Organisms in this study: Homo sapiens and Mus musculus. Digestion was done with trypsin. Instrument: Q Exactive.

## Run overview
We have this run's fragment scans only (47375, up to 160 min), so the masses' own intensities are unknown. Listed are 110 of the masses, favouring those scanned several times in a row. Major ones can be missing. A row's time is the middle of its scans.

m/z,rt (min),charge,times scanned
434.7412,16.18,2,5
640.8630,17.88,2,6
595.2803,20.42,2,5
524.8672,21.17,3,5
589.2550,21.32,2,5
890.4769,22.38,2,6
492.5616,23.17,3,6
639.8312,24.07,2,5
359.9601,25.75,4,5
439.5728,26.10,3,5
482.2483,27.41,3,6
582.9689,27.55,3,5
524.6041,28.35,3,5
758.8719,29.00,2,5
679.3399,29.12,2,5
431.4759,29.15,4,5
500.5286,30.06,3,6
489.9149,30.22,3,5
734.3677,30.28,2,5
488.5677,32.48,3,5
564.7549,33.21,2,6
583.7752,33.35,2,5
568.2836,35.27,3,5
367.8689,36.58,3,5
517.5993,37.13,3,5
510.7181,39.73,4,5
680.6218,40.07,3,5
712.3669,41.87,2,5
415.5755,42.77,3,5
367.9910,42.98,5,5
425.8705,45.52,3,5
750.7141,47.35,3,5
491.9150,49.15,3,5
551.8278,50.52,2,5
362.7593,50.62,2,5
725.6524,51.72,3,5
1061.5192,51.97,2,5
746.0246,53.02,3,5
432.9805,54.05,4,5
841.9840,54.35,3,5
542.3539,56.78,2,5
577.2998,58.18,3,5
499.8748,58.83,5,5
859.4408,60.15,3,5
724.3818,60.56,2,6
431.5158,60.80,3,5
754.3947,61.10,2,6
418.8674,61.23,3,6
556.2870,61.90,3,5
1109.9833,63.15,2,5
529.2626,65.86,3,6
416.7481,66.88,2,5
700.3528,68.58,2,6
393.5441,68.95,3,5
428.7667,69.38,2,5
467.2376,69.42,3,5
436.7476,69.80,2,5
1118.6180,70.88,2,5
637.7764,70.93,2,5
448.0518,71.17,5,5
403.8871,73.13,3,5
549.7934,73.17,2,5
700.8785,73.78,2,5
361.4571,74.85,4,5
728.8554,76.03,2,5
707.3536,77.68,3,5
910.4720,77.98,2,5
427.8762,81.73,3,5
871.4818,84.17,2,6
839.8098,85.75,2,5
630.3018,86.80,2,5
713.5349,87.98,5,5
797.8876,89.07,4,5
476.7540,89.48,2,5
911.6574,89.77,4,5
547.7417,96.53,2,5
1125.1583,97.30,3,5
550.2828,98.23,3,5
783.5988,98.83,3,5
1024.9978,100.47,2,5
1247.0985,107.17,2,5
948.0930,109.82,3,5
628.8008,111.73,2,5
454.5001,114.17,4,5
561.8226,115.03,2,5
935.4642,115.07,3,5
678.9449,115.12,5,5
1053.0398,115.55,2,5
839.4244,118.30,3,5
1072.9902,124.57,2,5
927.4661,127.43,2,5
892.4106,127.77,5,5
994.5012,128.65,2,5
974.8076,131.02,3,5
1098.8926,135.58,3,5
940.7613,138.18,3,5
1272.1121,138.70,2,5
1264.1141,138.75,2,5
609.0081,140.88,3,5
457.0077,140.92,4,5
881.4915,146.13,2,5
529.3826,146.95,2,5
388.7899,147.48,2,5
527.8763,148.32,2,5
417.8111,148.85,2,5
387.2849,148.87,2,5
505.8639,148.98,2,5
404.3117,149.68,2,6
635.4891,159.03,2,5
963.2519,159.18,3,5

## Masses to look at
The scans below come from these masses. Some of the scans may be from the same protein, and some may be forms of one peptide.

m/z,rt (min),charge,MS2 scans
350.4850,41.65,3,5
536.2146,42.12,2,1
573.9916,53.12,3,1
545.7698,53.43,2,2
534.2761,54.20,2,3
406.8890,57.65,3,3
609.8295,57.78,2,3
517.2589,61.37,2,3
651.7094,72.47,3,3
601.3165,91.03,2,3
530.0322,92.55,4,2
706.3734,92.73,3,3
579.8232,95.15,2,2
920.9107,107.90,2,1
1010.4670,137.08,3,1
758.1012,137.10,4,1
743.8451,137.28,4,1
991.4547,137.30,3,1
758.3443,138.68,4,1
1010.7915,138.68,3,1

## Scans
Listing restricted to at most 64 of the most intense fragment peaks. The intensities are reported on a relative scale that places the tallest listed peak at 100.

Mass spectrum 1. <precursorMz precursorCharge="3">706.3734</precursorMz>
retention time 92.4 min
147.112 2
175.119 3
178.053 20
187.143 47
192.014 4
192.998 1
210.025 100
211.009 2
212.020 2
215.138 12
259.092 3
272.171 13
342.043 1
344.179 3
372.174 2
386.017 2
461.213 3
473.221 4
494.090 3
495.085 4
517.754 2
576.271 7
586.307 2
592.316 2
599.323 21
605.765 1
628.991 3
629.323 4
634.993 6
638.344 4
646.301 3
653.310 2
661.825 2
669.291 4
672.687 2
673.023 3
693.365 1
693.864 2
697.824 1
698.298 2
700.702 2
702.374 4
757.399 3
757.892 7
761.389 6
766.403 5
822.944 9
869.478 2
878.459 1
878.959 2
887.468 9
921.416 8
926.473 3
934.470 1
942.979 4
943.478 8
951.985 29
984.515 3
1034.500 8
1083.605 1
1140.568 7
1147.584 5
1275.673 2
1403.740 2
Labelled peaks: 175.119 -> y1, 187.143 -> a2, 215.138 -> b2, 259.092 -> internal-EE, 344.179 -> b3, 372.174 -> internal-IEE, 461.213 -> y8^2, 473.221 -> b4, 517.754 -> y9^2, 576.271 -> y5, 586.307 -> b5, 634.993 -> y16^3, 638.344 -> y11^2, 672.687 -> y17^3, 673.023 -> y17^3 13C, 693.365 -> y12-18^2, 693.864 -> y12-17^2, 700.702 -> parent-17^3, 702.374 -> y12^2, 757.399 -> y13-18^2, 757.892 -> y13-17^2, 761.389 -> y7, 766.403 -> y13^2, 822.944 -> y14^2, 878.459 -> y15-18^2, 878.959 -> y15-17^2, 887.468 -> y15^2, 921.416 -> y8, 942.979 -> y16-18^2, 943.478 -> y16-17^2, 951.985 -> y16^2, 1034.500 -> y9, 1083.605 -> b9, 1147.584 -> y10, 1275.673 -> y11, 1403.740 -> y12
Proposed sequence: TIEELQQKILC[Carbamidomethyl]GKSENAR
Match confidence: 99%
Other possibilities: none in contention

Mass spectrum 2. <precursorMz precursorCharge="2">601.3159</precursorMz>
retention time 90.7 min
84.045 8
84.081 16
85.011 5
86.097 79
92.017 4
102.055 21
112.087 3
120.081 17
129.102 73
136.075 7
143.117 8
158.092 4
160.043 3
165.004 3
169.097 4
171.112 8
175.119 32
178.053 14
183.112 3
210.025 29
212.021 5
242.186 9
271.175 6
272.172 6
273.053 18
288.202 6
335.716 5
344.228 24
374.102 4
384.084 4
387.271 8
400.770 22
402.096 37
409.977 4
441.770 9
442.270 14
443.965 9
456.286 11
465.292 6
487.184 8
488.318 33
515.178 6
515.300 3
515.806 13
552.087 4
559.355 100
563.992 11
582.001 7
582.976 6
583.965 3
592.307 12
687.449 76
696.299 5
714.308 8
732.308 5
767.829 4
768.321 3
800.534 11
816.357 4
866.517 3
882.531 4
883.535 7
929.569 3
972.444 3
Labelled peaks: 84.045 -> Imm-E-18, 84.081 -> Imm-K-17, 86.097 -> Imm-L/I, 102.055 -> Imm-E, 112.087 -> Imm-R-17, 158.092 -> y1-17, 175.119 -> y1, 242.186 -> internal-IK, 271.175 -> y2-17, 273.053 -> b2, 288.202 -> y2, 335.716 -> y6-17^2, 344.228 -> y6^2, 374.102 -> a3, 384.084 -> b3-18, 387.271 -> y3, 400.770 -> y7^2, 402.096 -> b3, 456.286 -> y8-18^2, 465.292 -> y8^2, 487.184 -> a4, 488.318 -> y4, 515.178 -> b4, 559.355 -> y5, 592.307 -> parent-18^2, 687.449 -> y6, 696.299 -> b6-18, 714.308 -> b6, 800.534 -> y7, 929.569 -> y8
Proposed sequence: C[Pyro-carbamidomethyl]EEIKATVIR
Match confidence: 75%
Other possibilities: other 25%

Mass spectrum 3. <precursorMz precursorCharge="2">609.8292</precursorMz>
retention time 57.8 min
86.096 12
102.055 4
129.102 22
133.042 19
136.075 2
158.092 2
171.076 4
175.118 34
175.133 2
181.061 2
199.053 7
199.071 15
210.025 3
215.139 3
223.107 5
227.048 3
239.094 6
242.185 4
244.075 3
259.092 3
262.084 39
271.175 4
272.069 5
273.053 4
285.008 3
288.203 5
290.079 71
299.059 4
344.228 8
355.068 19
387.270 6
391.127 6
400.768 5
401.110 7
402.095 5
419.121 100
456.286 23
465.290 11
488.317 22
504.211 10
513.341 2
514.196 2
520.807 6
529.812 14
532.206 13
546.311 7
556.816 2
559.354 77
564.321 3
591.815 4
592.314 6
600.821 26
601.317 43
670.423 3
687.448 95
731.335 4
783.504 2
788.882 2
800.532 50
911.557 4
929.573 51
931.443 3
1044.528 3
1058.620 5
Labelled peaks: 86.096 -> Imm-L/I, 102.055 -> Imm-E, 133.042 -> a1, 158.092 -> y1-17, 175.118 -> y1, 242.185 -> internal-IK, 259.092 -> internal-EE, 262.084 -> a2, 271.175 -> y2-17, 272.069 -> b2-18, 288.203 -> y2, 290.079 -> b2, 344.228 -> y6^2, 387.270 -> y3, 391.127 -> a3, 400.768 -> y7^2, 401.110 -> b3-18, 419.121 -> b3, 456.286 -> y8-18^2, 465.290 -> y8^2, 488.317 -> y4, 504.211 -> a4, 514.196 -> b4-18, 520.807 -> y9-18^2, 529.812 -> y9^2, 532.206 -> b4, 559.354 -> y5, 600.821 -> parent-18^2, 601.317 -> parent-17^2, 670.423 -> y6-17, 687.448 -> y6, 731.335 -> b6, 783.504 -> y7-17, 800.532 -> y7, 911.557 -> y8-18, 929.573 -> y8, 931.443 -> b8, 1044.528 -> b9, 1058.620 -> y9
Proposed sequence: C[Carbamidomethyl]EEIKATVIR
Match confidence: 99%
Other possibilities: none in contention

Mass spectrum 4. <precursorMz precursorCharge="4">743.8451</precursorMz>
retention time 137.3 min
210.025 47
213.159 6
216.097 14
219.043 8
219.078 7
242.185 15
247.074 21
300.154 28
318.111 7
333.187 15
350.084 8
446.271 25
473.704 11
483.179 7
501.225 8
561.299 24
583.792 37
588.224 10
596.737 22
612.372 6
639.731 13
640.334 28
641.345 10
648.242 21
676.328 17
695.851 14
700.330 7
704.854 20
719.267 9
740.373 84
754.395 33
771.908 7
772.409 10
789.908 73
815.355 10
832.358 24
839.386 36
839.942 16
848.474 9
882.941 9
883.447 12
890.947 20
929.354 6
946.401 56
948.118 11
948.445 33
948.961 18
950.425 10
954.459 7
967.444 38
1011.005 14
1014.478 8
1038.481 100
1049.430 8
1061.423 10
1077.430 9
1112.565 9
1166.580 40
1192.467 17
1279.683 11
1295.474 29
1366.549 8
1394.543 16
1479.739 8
Labelled peaks: 219.043 -> internal-DC, 219.078 -> a2, 242.185 -> internal-IK, 247.074 -> b2, 300.154 -> internal-VAE, 318.111 -> internal-DCV, 333.187 -> y3, 350.084 -> internal-MDC, 446.271 -> y4, 473.704 -> b8^2, 561.299 -> y5, 583.792 -> y10^2, 588.224 -> b10-17^2, 596.737 -> b10^2, 639.731 -> b11-17^2, 640.334 -> y11^2, 648.242 -> b11^2, 676.328 -> y6, 695.851 -> y12-18^2, 704.854 -> y12^2, 740.373 -> y13^2, 789.908 -> y14^2, 832.358 -> b7, 839.386 -> y7, 890.947 -> y16^2, 946.401 -> b8, 950.425 -> y8-17, 967.444 -> y8, 1038.481 -> y9, 1166.580 -> y10, 1192.467 -> b10, 1295.474 -> b11, 1366.549 -> a12, 1394.543 -> b12, 1479.739 -> y13
Proposed sequence: MDNSRDLNMDCVVAEIKAQYDDIASR
Match confidence: 99%
Other possibilities: none in contention

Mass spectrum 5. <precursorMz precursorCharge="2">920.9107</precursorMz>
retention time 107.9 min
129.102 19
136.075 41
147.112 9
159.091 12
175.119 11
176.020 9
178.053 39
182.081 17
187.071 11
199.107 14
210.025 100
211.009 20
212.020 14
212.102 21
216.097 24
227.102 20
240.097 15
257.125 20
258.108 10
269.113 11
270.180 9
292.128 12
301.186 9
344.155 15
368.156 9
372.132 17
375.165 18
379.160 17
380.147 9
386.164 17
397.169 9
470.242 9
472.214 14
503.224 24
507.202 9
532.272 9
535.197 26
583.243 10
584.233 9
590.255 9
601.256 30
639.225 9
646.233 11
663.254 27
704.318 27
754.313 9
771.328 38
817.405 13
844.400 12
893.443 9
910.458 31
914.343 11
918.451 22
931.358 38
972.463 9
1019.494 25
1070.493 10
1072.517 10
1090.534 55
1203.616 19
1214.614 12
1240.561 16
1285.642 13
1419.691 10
Labelled peaks: 136.075 -> Imm-Y, 182.081 -> y1, 216.097 -> b2, 269.113 -> y2, 344.155 -> b3, 368.156 -> internal-QQE-18, 372.132 -> internal-C[Carbamidomethyl]PN, 375.165 -> internal-PNY, 379.160 -> y3-18, 380.147 -> y3-17, 386.164 -> internal-QQE, 397.169 -> y3, 470.242 -> internal-PLVC[Carbamidomethyl], 472.214 -> b4, 503.224 -> internal-PNYQ, 535.197 -> internal-C[Carbamidomethyl]PNY, 583.243 -> b5-18, 584.233 -> b5-17, 590.255 -> internal-PNYQS, 601.256 -> b5, 771.328 -> y6, 910.458 -> b8, 931.358 -> y7, 1070.493 -> b9, 1240.561 -> y10
Proposed sequence: SQQQEPLVC[Carbamidomethyl]PNYQSY
Match confidence: 99%
Other possibilities: none in contention

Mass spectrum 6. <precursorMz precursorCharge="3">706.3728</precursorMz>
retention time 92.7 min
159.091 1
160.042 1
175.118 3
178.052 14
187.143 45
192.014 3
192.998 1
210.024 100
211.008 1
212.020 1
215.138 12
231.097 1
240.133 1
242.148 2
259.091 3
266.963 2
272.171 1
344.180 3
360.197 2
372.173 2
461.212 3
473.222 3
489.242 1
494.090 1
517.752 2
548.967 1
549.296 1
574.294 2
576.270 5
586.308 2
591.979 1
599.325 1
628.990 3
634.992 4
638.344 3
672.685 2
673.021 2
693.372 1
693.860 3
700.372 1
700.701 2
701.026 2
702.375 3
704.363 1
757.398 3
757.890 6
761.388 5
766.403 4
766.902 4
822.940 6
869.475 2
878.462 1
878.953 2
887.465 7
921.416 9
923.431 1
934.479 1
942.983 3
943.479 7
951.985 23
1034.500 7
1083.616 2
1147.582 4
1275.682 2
Same precursor as scan 1 and at about the same time. Recurring here: scan 1's y11^2, y12^2, y13^2, y14^2, y15^2, y16^2, y16^3 and y17^3.
Labelled peaks: 175.118 -> y1, 187.143 -> a2, 215.138 -> b2, 231.097 -> internal-EE-28, 242.148 -> internal-LQ, 259.091 -> internal-EE, 344.180 -> b3, 360.197 -> y3, 372.173 -> internal-IEE, 461.212 -> y8^2, 473.222 -> b4, 489.242 -> y4, 517.752 -> y9^2, 574.294 -> y10^2, 576.270 -> y5, 586.308 -> b5, 591.979 -> y15^3, 634.992 -> y16^3, 638.344 -> y11^2, 672.685 -> y17^3, 673.021 -> y17^3 13C, 693.372 -> y12-18^2, 693.860 -> y12-17^2, 700.372 -> parent-18^3, 700.701 -> parent-17^3, 702.375 -> y12^2, 704.363 -> y6, 757.398 -> y13-18^2, 757.890 -> y13-17^2, 761.388 -> y7, 766.403 -> y13^2, 766.902 -> y13^2 13C, 822.940 -> y14^2, 878.462 -> y15-18^2, 878.953 -> y15-17^2, 887.465 -> y15^2, 921.416 -> y8, 942.983 -> y16-18^2, 943.479 -> y16-17^2, 951.985 -> y16^2, 1034.500 -> y9, 1147.582 -> y10, 1275.682 -> y11
Proposed sequence: TIEELQQKILC[Carbamidomethyl]GKSENAR
Match confidence: 99%
Other possibilities: none in contention

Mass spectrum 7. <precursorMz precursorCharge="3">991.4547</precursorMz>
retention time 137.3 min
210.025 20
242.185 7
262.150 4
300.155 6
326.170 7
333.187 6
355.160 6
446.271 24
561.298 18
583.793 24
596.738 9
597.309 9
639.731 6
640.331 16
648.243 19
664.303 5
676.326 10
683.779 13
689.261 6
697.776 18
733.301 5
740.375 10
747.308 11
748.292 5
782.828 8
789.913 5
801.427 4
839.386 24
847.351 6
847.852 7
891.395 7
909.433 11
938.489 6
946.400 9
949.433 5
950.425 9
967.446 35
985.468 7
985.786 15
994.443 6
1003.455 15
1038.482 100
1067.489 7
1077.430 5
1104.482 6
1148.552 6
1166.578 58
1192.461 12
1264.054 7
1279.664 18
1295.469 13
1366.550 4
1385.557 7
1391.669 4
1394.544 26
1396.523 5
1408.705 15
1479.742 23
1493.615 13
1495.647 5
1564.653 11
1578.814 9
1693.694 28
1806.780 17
Same neutral mass as scan 4, at another charge and at about the same time. The peaks in common include that scan's y8, y9, y10, y10^2, y11^2, y13, y13^2 and y14^2.
Labelled peaks: 242.185 -> internal-IK, 262.150 -> y2, 300.155 -> internal-VAE, 333.187 -> y3, 446.271 -> y4, 561.298 -> y5, 583.793 -> y10^2, 596.738 -> b10^2, 639.731 -> b11-17^2, 640.331 -> y11^2, 648.243 -> b11^2, 676.326 -> y6, 689.261 -> b12-17^2, 697.776 -> b12^2, 740.375 -> y13^2, 747.308 -> b13^2, 782.828 -> b14^2, 789.913 -> y14^2, 839.386 -> y7, 847.351 -> b15^2, 847.852 -> b15^2 13C, 909.433 -> y24^3, 946.400 -> b8, 949.433 -> y8-18, 950.425 -> y8-17, 967.446 -> y8, 985.786 -> parent-17^3, 1003.455 -> b18^2, 1038.482 -> y9, 1067.489 -> b19^2, 1166.578 -> y10, 1192.461 -> b10, 1264.054 -> b22^2, 1279.664 -> y11, 1295.469 -> b11, 1366.550 -> a12, 1391.669 -> y12-17, 1394.544 -> b12, 1408.705 -> y12, 1479.742 -> y13, 1493.615 -> b13, 1564.653 -> b14, 1578.814 -> y14, 1693.694 -> b15, 1806.780 -> b16
Proposed sequence: MDNSRDLNMDCVVAEIKAQYDDIASR
Match confidence: 99%
Other possibilities: none in contention

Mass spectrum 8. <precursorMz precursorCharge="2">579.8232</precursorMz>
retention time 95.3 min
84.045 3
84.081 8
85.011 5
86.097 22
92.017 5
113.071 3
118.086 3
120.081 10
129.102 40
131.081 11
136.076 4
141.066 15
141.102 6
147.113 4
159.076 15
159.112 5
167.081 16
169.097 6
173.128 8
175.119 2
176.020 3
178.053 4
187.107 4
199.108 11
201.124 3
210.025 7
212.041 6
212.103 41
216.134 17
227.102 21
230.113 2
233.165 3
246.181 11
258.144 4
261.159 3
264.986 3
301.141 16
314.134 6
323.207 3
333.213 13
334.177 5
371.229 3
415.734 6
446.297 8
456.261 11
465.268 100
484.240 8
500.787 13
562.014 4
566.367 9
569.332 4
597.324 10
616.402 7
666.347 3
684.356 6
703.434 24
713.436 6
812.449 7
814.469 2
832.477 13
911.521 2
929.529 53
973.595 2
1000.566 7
Labelled peaks: 84.045 -> Imm-E-18, 84.081 -> Imm-K-17, 86.097 -> Imm-L/I, 118.086 -> y1, 131.081 -> a2, 141.066 -> b2-18, 141.102 -> internal-AP-28, 159.076 -> b2, 169.097 -> internal-AP, 173.128 -> internal-LS-28, 199.108 -> internal-PE-28, 201.124 -> internal-LS, 212.103 -> b3-18, 216.134 -> internal-SK, 227.102 -> internal-PE, 230.113 -> b3, 246.181 -> y2, 258.144 -> internal-SGL, 314.134 -> internal-PES, 333.213 -> y3, 371.229 -> internal-SGLL, 446.297 -> y4, 456.261 -> y9-18^2, 465.268 -> y9^2, 484.240 -> internal-PESGL, 500.787 -> y10^2, 597.324 -> internal-PESGLL, 616.402 -> y6, 703.434 -> y7, 814.469 -> y8-18, 832.477 -> y8, 911.521 -> y9-18, 929.529 -> y9, 1000.566 -> y10
Proposed sequence: ASAPESGLLSKV
Match confidence: 99%
Other possibilities: none in contention
Source protein: Isochorismatase domain-containing protein 1 (ISOC1, Q96CN7, Homo sapiens)

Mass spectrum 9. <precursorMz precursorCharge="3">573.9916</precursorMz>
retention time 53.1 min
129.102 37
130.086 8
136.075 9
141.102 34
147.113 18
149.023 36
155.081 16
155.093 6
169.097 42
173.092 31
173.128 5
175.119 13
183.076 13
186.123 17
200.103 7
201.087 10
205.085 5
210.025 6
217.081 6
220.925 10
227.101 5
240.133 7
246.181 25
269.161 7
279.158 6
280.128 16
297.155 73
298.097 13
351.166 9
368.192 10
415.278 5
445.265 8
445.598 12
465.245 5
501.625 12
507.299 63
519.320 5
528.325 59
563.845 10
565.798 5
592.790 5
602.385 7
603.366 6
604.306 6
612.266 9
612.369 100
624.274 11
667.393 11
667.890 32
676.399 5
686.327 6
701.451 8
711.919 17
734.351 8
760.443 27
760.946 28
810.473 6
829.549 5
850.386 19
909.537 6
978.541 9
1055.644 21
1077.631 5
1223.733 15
Labelled peaks: 129.102 -> y1-18, 130.086 -> y1-17, 141.102 -> internal-AP-28, 147.113 -> y1, 169.097 -> internal-AP, 173.092 -> a2, 183.076 -> b2-18, 200.103 -> internal-AQ, 201.087 -> b2, 227.101 -> internal-PE, 240.133 -> internal-APA, 246.181 -> y2, 280.128 -> b3-18, 297.155 -> internal-PAQ, 351.166 -> b4-18, 368.192 -> internal-APAQ, 415.278 -> y7^2, 465.245 -> internal-PAQPA, 507.299 -> y14^3, 519.320 -> y9-18^2, 528.325 -> y9^2, 563.845 -> y10^2, 602.385 -> y5, 603.366 -> y11-18^2, 612.369 -> y11^2, 667.393 -> y12-18^2, 667.890 -> y12-17^2, 676.399 -> y12^2, 701.451 -> y6, 711.919 -> y13^2, 760.443 -> y14^2, 760.946 -> y14^2 13C, 829.549 -> y7, 1055.644 -> y9, 1223.733 -> y11
Proposed sequence: EAPAQPAPEKVKVEVK
Match confidence: 99%
Other possibilities: none in contention
Source protein: Splicing factor 3A subunit 2 (SF3A2, Q15428, Homo sapiens)

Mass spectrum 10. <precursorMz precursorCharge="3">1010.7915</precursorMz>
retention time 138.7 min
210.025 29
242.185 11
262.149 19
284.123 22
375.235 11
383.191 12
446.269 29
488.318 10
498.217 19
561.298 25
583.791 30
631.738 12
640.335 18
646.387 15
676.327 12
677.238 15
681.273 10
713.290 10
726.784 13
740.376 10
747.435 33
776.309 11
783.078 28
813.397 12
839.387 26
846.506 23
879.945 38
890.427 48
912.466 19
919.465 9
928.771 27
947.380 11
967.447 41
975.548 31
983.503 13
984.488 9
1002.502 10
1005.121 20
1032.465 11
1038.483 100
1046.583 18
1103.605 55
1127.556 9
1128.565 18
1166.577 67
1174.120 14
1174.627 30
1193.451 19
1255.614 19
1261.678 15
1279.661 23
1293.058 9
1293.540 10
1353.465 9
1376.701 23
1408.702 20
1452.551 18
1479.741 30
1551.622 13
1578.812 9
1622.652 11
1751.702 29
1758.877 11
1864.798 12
Labelled peaks: 242.185 -> internal-IK, 262.149 -> y2, 446.269 -> y4, 561.298 -> y5, 583.791 -> y10^2, 640.335 -> y11^2, 676.327 -> y6, 677.238 -> b11^2, 726.784 -> b12^2, 740.376 -> y13^2, 776.309 -> b13^2, 839.387 -> y7, 919.465 -> y16^2, 928.771 -> y24^3, 947.380 -> b8, 967.447 -> y8, 1005.121 -> parent-17^3, 1032.465 -> b18^2, 1038.483 -> y9, 1166.577 -> y10, 1193.451 -> b10, 1279.661 -> y11, 1293.058 -> b22^2, 1353.465 -> b11, 1408.702 -> y12, 1452.551 -> b12, 1479.741 -> y13, 1551.622 -> b13, 1578.812 -> y14, 1622.652 -> b14, 1751.702 -> b15, 1864.798 -> b16
Proposed sequence: MDNSRDLN[Deamidated]MDC[Carbamidomethyl]VVAEIKAQYDDIASR
Match confidence: 45%
Other possibilities: MDN[Deamidated]SRDLNMDC[Carbamidomethyl]VVAEIKAQYDDIASR 45%
The doubt is over which residue is modified.

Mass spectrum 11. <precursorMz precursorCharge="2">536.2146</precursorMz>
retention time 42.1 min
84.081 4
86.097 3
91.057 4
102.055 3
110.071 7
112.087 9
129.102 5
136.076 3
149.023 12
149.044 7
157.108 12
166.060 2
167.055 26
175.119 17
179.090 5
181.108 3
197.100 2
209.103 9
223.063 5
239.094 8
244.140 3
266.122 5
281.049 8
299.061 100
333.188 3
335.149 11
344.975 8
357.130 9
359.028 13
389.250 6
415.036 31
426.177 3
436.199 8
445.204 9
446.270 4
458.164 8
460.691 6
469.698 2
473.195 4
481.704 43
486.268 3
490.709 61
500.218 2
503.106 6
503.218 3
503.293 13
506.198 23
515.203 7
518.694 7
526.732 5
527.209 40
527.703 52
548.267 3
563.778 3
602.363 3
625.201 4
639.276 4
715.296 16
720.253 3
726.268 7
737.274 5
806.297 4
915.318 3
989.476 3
Labelled peaks: nothing assigned
Proposed sequence: unidentified

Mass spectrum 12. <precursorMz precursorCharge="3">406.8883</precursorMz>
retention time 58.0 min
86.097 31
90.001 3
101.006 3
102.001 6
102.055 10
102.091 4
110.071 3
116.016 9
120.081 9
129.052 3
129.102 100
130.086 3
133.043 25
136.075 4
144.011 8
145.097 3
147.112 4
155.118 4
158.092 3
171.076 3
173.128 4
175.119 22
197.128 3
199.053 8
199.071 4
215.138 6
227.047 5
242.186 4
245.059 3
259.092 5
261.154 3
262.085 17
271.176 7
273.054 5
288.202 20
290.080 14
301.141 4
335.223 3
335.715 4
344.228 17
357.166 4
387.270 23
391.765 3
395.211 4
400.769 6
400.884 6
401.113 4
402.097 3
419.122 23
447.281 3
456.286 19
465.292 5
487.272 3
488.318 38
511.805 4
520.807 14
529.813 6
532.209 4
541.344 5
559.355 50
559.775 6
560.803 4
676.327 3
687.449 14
The same neutral mass as scan 3, in a different charge state and at about the same time. Recurring here: scan 3's y3, y4, y5, y6, y6^2, y7^2, y8^2 and y9^2.
Labelled peaks: 86.097 -> Imm-L/I, 102.055 -> Imm-E, 133.043 -> a1, 158.092 -> y1-17, 175.119 -> y1, 242.186 -> internal-IK, 259.092 -> internal-EE, 262.085 -> a2, 271.176 -> y2-17, 288.202 -> y2, 290.080 -> b2, 335.223 -> y6-18^2, 335.715 -> y6-17^2, 344.228 -> y6^2, 357.166 -> b6-18^2, 387.270 -> y3, 391.765 -> y7-18^2, 400.769 -> y7^2, 400.884 -> parent-18^3, 401.113 -> b3-18, 419.122 -> b3, 456.286 -> y8-18^2, 465.292 -> y8^2, 488.318 -> y4, 520.807 -> y9-18^2, 529.813 -> y9^2, 532.209 -> b4, 541.344 -> y5-18, 559.355 -> y5, 687.449 -> y6
Proposed sequence: C[Carbamidomethyl]EEIKATVIR
Match confidence: 99%
Other possibilities: none in contention

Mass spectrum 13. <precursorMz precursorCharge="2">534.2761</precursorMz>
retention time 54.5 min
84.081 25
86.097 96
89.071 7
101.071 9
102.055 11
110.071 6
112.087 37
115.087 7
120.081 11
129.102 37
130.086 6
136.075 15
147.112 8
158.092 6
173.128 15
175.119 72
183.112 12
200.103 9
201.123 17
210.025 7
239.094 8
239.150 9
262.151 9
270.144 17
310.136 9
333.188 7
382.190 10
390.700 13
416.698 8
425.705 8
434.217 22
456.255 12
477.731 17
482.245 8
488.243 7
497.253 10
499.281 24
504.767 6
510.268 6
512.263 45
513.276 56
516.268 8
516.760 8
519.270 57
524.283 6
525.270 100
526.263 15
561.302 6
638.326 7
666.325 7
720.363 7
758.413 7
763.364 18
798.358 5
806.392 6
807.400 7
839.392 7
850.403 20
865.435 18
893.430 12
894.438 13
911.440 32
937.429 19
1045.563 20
Labelled peaks: 86.097 -> Imm-L/I, 101.071 -> Imm-Q, 112.087 -> Imm-R-17, 120.081 -> Imm-F, 158.092 -> y1-17, 175.119 -> y1, 510.268 -> y4, 525.270 -> parent-18^2, 638.326 -> y5, 798.358 -> y6, 865.435 -> a7, 893.430 -> b7, 894.438 -> b7 13C, 911.440 -> y7
Proposed sequence: RLC[Carbamidomethyl]QFSTR
Match confidence: 80%
Other possibilities: other 20%

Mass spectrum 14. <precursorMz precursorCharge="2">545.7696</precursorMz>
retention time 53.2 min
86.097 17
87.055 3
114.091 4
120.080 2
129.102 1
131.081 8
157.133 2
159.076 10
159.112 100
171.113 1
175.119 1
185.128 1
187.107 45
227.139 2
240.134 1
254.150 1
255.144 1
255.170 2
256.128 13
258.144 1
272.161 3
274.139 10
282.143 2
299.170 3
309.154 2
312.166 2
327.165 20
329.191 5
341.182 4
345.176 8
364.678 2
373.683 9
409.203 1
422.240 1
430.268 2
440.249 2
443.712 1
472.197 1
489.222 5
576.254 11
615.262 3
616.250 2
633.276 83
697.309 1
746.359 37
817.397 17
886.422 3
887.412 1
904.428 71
Labelled peaks: 86.097 -> Imm-L/I, 131.081 -> internal-SA-28, 157.133 -> internal-AL-28, 159.076 -> internal-SA, 159.112 -> a2, 171.113 -> internal-LG, 175.119 -> y1, 185.128 -> internal-AL, 187.107 -> b2, 240.134 -> internal-VSA-18, 254.150 -> internal-SAL-18, 255.144 -> y2-17, 256.128 -> b3-18, 258.144 -> internal-VSA, 272.161 -> internal-SAL, 274.139 -> b3, 312.166 -> y3-17, 327.165 -> b4-18, 329.191 -> y3, 345.176 -> b4, 364.678 -> y7-18^2, 373.683 -> y7^2, 409.203 -> y8^2, 440.249 -> b5-18, 443.712 -> y9-18^2, 472.197 -> y4-17, 489.222 -> y4, 576.254 -> y5, 615.262 -> y6-18, 616.250 -> y6-17, 633.276 -> y6, 746.359 -> y7, 817.397 -> y8, 886.422 -> y9-18, 904.428 -> y9
Proposed sequence: SVSALGSC[Carbamidomethyl]GPR
Match confidence: 99%
Other possibilities: none in contention

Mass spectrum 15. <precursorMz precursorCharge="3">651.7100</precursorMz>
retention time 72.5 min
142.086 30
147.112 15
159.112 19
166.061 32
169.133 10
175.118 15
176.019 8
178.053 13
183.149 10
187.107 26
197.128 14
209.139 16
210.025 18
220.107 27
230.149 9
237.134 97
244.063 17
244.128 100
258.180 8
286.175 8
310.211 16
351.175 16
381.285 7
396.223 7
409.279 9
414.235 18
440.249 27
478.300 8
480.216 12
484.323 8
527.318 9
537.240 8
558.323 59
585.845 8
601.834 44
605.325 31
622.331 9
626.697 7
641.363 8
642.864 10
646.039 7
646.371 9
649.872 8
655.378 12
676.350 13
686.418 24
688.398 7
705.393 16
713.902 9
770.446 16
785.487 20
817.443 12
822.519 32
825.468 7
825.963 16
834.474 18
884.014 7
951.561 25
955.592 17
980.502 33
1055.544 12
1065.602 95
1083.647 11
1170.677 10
Labelled peaks: nothing assigned
Proposed sequence: unassigned

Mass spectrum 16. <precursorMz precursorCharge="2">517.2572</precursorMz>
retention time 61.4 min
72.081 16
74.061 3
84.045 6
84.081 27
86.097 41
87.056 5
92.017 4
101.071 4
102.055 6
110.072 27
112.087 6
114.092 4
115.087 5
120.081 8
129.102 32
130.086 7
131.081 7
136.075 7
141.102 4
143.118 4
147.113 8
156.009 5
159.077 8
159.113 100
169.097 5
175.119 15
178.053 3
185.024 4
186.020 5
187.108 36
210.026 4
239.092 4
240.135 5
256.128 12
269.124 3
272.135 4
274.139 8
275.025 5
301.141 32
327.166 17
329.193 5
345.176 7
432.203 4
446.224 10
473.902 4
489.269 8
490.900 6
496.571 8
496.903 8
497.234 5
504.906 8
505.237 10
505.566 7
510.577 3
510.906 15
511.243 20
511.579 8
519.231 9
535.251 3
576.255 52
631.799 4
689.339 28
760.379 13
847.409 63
Compared with scan 14, the neutral mass is about 57.02 Da lighter. The peaks in common include scan 14's b2, b3, b4, y1 and y3. Moved by the same mass: that scan's y4 to 432.203, y5 to 519.231, y6 to 576.255, y7 to 689.339, y8 to 760.379.
Labelled peaks: 72.081 -> Imm-V, 86.097 -> Imm-L/I, 112.087 -> Imm-R-17, 131.081 -> internal-SA-28, 159.077 -> internal-SA, 159.113 -> a2, 169.097 -> b2-18, 175.119 -> y1, 187.108 -> b2, 256.128 -> b3-18, 274.139 -> b3, 327.166 -> b4-18, 329.193 -> y3, 345.176 -> b4, 432.203 -> y4, 519.231 -> y5, 576.255 -> y6, 689.339 -> y7, 760.379 -> y8, 847.409 -> y9
Proposed sequence: SVSALGSCGPR
Match confidence: 99%
Other possibilities: none in contention

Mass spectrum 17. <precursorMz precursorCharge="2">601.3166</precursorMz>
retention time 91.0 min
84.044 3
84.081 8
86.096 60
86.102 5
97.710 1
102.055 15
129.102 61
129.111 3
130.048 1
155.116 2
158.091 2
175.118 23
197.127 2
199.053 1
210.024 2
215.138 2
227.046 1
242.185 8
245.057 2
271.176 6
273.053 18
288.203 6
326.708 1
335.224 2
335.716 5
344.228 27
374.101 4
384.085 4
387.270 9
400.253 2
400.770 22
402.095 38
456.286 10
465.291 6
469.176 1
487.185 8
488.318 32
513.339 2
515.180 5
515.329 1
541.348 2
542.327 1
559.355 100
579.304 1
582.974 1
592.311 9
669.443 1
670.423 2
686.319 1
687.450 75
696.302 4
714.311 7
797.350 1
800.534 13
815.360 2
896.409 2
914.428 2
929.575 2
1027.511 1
Against scan 12, this peptide measures about 17.02 Da lighter. Shared peaks include that scan's y2, y3, y4, y5, y6, y6^2, y7^2 and y8^2. Shifted by that mass: scan 12's b2 to 273.053, b3 to 402.095, b4 to 515.180.
Labelled peaks: 84.044 -> Imm-E-18, 84.081 -> Imm-K-17, 86.096 -> Imm-L/I, 102.055 -> Imm-E, 158.091 -> y1-17, 175.118 -> y1, 242.185 -> internal-IK, 245.057 -> a2, 271.176 -> y2-17, 273.053 -> b2, 288.203 -> y2, 335.224 -> y6-18^2, 335.716 -> y6-17^2, 344.228 -> y6^2, 374.101 -> a3, 384.085 -> b3-18, 387.270 -> y3, 400.253 -> internal-KATV, 400.770 -> y7^2, 402.095 -> b3, 456.286 -> y8-18^2, 465.291 -> y8^2, 487.185 -> a4, 488.318 -> y4, 515.180 -> b4, 541.348 -> y5-18, 542.327 -> y5-17, 559.355 -> y5, 592.311 -> parent-18^2, 669.443 -> y6-18, 670.423 -> y6-17, 686.319 -> a6, 687.450 -> y6, 696.302 -> b6-18, 714.311 -> b6, 797.350 -> b7-18, 800.534 -> y7, 815.360 -> b7, 896.409 -> b8-18, 914.428 -> b8, 929.575 -> y8, 1027.511 -> b9
Proposed sequence: C[Pyro-carbamidomethyl]EEIKATVIR
Match confidence: 75%
Other possibilities: other 25%

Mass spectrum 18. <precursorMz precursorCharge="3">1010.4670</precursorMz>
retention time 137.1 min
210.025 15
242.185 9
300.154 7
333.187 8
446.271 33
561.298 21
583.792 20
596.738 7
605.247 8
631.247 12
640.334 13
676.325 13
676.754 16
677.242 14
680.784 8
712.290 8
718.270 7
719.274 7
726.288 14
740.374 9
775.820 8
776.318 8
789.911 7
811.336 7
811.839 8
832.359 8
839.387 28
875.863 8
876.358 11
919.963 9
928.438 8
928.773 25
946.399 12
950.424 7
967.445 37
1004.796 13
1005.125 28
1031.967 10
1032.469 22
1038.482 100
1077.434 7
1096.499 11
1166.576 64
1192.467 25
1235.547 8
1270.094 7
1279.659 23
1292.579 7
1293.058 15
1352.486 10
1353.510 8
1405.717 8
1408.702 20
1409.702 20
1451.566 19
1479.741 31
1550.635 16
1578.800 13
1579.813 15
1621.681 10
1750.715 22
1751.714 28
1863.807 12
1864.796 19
Relative to scan 4, the neutral mass is about 57.03 Da heavier. The peaks in common include scan 4's y8, y9, y10, y10^2, y11^2, y13, y13^2 and y14^2. Moved by the same mass, divided by the ion's charge: scan 4's b11^2 to 676.754, b12 to 1451.566.
Labelled peaks: 242.185 -> internal-IK, 300.154 -> internal-VAE, 333.187 -> y3, 446.271 -> y4, 561.298 -> y5, 583.792 -> y10^2, 596.738 -> b10^2, 640.334 -> y11^2, 676.325 -> y6, 676.754 -> b11^2, 719.274 -> b6, 726.288 -> b12^2, 740.374 -> y13^2, 775.820 -> b13^2, 776.318 -> b13^2 13C, 789.911 -> y14^2, 811.336 -> b14^2, 811.839 -> b14^2 13C, 832.359 -> b7, 839.387 -> y7, 875.863 -> b15^2, 876.358 -> b15^2 13C, 928.438 -> y24^3, 928.773 -> y24^3 13C, 946.399 -> b8, 950.424 -> y8-17, 967.445 -> y8, 1031.967 -> b18^2, 1032.469 -> b18^2 13C, 1038.482 -> y9, 1077.434 -> b9, 1166.576 -> y10, 1192.467 -> b10, 1279.659 -> y11, 1408.702 -> y12, 1409.702 -> y12 13C, 1451.566 -> b12, 1479.741 -> y13, 1550.635 -> b13, 1578.800 -> y14, 1579.813 -> y14 13C, 1621.681 -> b14, 1750.715 -> b15, 1751.714 -> b15 13C, 1863.807 -> b16, 1864.796 -> b16 13C
Proposed sequence: MDNSRDLNMDC[Carbamidomethyl]VVAEIKAQYDDIASR
Match confidence: 99%
Other possibilities: none in contention

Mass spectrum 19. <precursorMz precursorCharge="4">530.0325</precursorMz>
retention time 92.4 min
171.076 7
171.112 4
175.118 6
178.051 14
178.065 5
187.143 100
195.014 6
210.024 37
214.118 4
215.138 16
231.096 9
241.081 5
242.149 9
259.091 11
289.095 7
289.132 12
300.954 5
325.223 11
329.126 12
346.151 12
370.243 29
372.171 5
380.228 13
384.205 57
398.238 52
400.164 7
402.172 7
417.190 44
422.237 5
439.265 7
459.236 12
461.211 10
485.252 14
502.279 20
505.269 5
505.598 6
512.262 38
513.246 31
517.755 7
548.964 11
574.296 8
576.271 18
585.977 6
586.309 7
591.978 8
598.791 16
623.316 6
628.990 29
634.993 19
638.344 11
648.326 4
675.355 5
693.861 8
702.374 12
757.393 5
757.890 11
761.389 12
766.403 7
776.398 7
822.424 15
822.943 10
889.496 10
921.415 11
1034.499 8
The same neutral mass as scan 1, at another charge and at about the same time. Shared peaks include scan 1's y8^2, y9, y9^2, y11^2, y12^2, y13^2, y14^2 and y16^3.
Labelled peaks: 175.118 -> y1, 187.143 -> a2, 215.138 -> b2, 346.151 -> internal-C[Carbamidomethyl]GK, 370.243 -> internal-QKI, 459.236 -> internal-LC[Carbamidomethyl]GK, 461.211 -> y8^2, 517.755 -> y9^2, 548.964 -> y14^3, 574.296 -> y10^2, 576.271 -> y5, 586.309 -> b5, 591.978 -> y15^3, 634.993 -> y16^3, 638.344 -> y11^2, 648.326 -> b17^3, 693.861 -> y12-17^2, 702.374 -> y12^2, 757.393 -> y13-18^2, 757.890 -> y13-17^2, 761.389 -> y7, 766.403 -> y13^2, 822.943 -> y14^2, 921.415 -> y8, 1034.499 -> y9
Proposed sequence: TIEELQQKILC[Carbamidomethyl]GKSENAR
Match confidence: 99%
Other possibilities: none in contention

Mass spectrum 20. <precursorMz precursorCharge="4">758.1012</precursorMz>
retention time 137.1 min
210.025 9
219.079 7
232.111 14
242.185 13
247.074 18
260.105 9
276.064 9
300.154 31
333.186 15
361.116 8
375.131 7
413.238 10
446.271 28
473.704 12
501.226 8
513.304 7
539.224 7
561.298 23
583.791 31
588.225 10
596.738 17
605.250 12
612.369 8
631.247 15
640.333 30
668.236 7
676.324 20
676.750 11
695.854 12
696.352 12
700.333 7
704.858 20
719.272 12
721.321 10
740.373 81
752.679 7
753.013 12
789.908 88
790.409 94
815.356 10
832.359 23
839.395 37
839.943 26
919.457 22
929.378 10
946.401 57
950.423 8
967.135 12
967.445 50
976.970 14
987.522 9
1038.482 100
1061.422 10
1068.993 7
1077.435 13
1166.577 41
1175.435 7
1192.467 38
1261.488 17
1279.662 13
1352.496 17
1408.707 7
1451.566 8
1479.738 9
The same neutral mass as scan 18, in a different charge state and at about the same time. Shared peaks include that scan's y10, y10^2, y11, y11^2, y12, y13, y13^2 and y14^2.
Labelled peaks: 219.079 -> a2, 232.111 -> internal-C[Carbamidomethyl]V-28, 242.185 -> internal-IK, 247.074 -> b2, 260.105 -> internal-C[Carbamidomethyl]V, 276.064 -> internal-DC[Carbamidomethyl], 300.154 -> internal-VAE, 333.186 -> y3, 361.116 -> b3, 375.131 -> internal-DC[Carbamidomethyl]V, 413.238 -> internal-VAEI, 446.271 -> y4, 473.704 -> b8^2, 539.224 -> b9^2, 561.298 -> y5, 583.791 -> y10^2, 588.225 -> b10-17^2, 596.738 -> b10^2, 640.333 -> y11^2, 668.236 -> b11-17^2, 676.324 -> y6, 676.750 -> b11^2, 695.854 -> y12-18^2, 696.352 -> y12-18^2 13C, 704.858 -> y12^2, 719.272 -> b6, 740.373 -> y13^2, 789.908 -> y14^2, 790.409 -> y14^2 13C, 832.359 -> b7, 919.457 -> y16^2, 929.378 -> b8-17, 946.401 -> b8, 950.423 -> y8-17, 967.445 -> y8, 976.970 -> y17^2, 1038.482 -> y9, 1077.435 -> b9, 1166.577 -> y10, 1175.435 -> b10-17, 1192.467 -> b10, 1279.662 -> y11, 1352.496 -> b11, 1408.707 -> y12, 1451.566 -> b12, 1479.738 -> y13
Proposed sequence: MDNSRDLNMDC[Carbamidomethyl]VVAEIKAQYDDIASR
Match confidence: 99%
Other possibilities: none in contention

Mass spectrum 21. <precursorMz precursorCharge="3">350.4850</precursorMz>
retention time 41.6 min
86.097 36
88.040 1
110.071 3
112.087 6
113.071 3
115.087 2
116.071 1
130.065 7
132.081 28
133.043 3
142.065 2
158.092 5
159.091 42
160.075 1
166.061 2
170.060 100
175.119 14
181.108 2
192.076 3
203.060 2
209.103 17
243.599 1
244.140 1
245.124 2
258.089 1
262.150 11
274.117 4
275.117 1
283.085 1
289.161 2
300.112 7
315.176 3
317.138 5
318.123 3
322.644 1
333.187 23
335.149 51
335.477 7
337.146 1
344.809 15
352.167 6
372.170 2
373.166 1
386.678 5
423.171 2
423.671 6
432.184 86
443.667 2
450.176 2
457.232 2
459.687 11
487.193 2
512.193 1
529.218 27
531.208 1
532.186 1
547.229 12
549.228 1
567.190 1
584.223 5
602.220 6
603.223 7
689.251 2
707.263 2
Labelled peaks: 88.040 -> Imm-D, 112.087 -> Imm-R-17, 133.043 -> Imm-C(cam), 158.092 -> y1-17, 159.091 -> Imm-W, 175.119 -> y1, 243.599 -> b3-17^2, 274.117 -> y4^2, 317.138 -> y2-18, 318.123 -> y2-17, 335.149 -> y2, 344.809 -> parent-17^3, 352.167 -> y5^2, 423.671 -> y6-17^2, 432.184 -> y6^2, 450.176 -> y3, 529.218 -> y4-18, 547.229 -> y4
Proposed sequence: WC[Carbamidomethyl]RPDC[Carbamidomethyl]R
Match confidence: 99%
Other possibilities: none in contention
Source protein: Keratin-associated protein 1-1 (KRTAP1-1, Q07627, Homo sapiens) (or a close relative), a common contaminant

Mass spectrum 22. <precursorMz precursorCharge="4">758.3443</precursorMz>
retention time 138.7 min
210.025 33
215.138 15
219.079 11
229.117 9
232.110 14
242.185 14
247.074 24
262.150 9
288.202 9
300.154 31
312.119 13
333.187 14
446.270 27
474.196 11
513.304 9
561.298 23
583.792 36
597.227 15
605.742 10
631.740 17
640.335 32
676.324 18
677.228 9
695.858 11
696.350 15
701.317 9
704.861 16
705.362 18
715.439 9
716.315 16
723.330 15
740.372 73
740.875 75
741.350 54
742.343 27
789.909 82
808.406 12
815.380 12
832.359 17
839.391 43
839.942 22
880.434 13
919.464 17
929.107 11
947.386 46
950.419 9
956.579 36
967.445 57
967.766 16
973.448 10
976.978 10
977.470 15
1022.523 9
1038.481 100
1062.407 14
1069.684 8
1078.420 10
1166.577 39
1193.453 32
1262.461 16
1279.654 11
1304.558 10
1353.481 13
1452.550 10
Against scan 18, this peptide measures about 0.97 Da heavier. The peaks in common include scan 18's y8, y9, y10, y10^2, y11, y11^2, y13^2 and y14^2. Moved by the same mass, divided by the ion's charge: scan 18's b8 to 947.386, b9 to 1078.420, b10 to 1193.453, b10^2 to 597.227, b12 to 1452.550.
Labelled peaks: 219.079 -> a2, 229.117 -> internal-DL, 242.185 -> internal-IK, 247.074 -> b2, 262.150 -> y2, 300.154 -> internal-VAE, 333.187 -> y3, 446.270 -> y4, 474.196 -> b8^2, 561.298 -> y5, 583.792 -> y10^2, 597.227 -> b10^2, 640.335 -> y11^2, 676.324 -> y6, 704.861 -> y12^2, 705.362 -> y12^2 13C, 740.372 -> y13^2, 740.875 -> y13^2 13C, 789.909 -> y14^2, 832.359 -> b7, 839.391 -> y7, 919.464 -> y16^2, 947.386 -> b8, 950.419 -> y8-17, 967.445 -> y8, 976.978 -> y17^2, 1038.481 -> y9, 1078.420 -> b9, 1166.577 -> y10, 1193.453 -> b10, 1279.654 -> y11, 1353.481 -> b11, 1452.550 -> b12
Proposed sequence: MDNSRDLN[Deamidated]MDC[Carbamidomethyl]VVAEIKAQYDDIASR
Match confidence: 95%
Other possibilities: none in contention

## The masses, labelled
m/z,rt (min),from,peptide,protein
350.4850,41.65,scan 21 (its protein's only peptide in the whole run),WC[Carbamidomethyl]RPDC[Carbamidomethyl]R,"KRTAP1-1 of Homo sapiens (or a close relative), a contaminant (rests on one peptide)"
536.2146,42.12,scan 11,unknown,-
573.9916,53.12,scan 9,EAPAQPAPEKVKVEVK,SF3A2
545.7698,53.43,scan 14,SVSALGSC[Carbamidomethyl]GPR,-
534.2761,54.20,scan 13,RLC[Carbamidomethyl]QFSTR (uncertain),-
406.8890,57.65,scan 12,C[Carbamidomethyl]EEIKATVIR,-
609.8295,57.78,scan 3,C[Carbamidomethyl]EEIKATVIR,-
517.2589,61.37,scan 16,SVSALGSCGPR,-
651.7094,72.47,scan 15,unknown,-
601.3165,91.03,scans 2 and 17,C[Pyro-carbamidomethyl]EEIKATVIR (uncertain),-
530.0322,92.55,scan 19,TIEELQQKILC[Carbamidomethyl]GKSENAR,-
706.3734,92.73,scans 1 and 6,TIEELQQKILC[Carbamidomethyl]GKSENAR,-
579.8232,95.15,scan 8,ASAPESGLLSKV,ISOC1
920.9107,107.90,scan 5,SQQQEPLVC[Carbamidomethyl]PNYQSY,-
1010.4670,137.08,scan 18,MDNSRDLNMDC[Carbamidomethyl]VVAEIKAQYDDIASR,-
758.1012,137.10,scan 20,MDNSRDLNMDC[Carbamidomethyl]VVAEIKAQYDDIASR,-
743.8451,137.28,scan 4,MDNSRDLNMDCVVAEIKAQYDDIASR,-
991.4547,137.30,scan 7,MDNSRDLNMDCVVAEIKAQYDDIASR,-
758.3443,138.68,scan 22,MDNSRDLN[Deamidated]MDC[Carbamidomethyl]VVAEIKAQYDDIASR,-
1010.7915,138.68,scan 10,MDNSRDLN[Deamidated]MDC[Carbamidomethyl]VVAEIKAQYDDIASR (site uncertain),-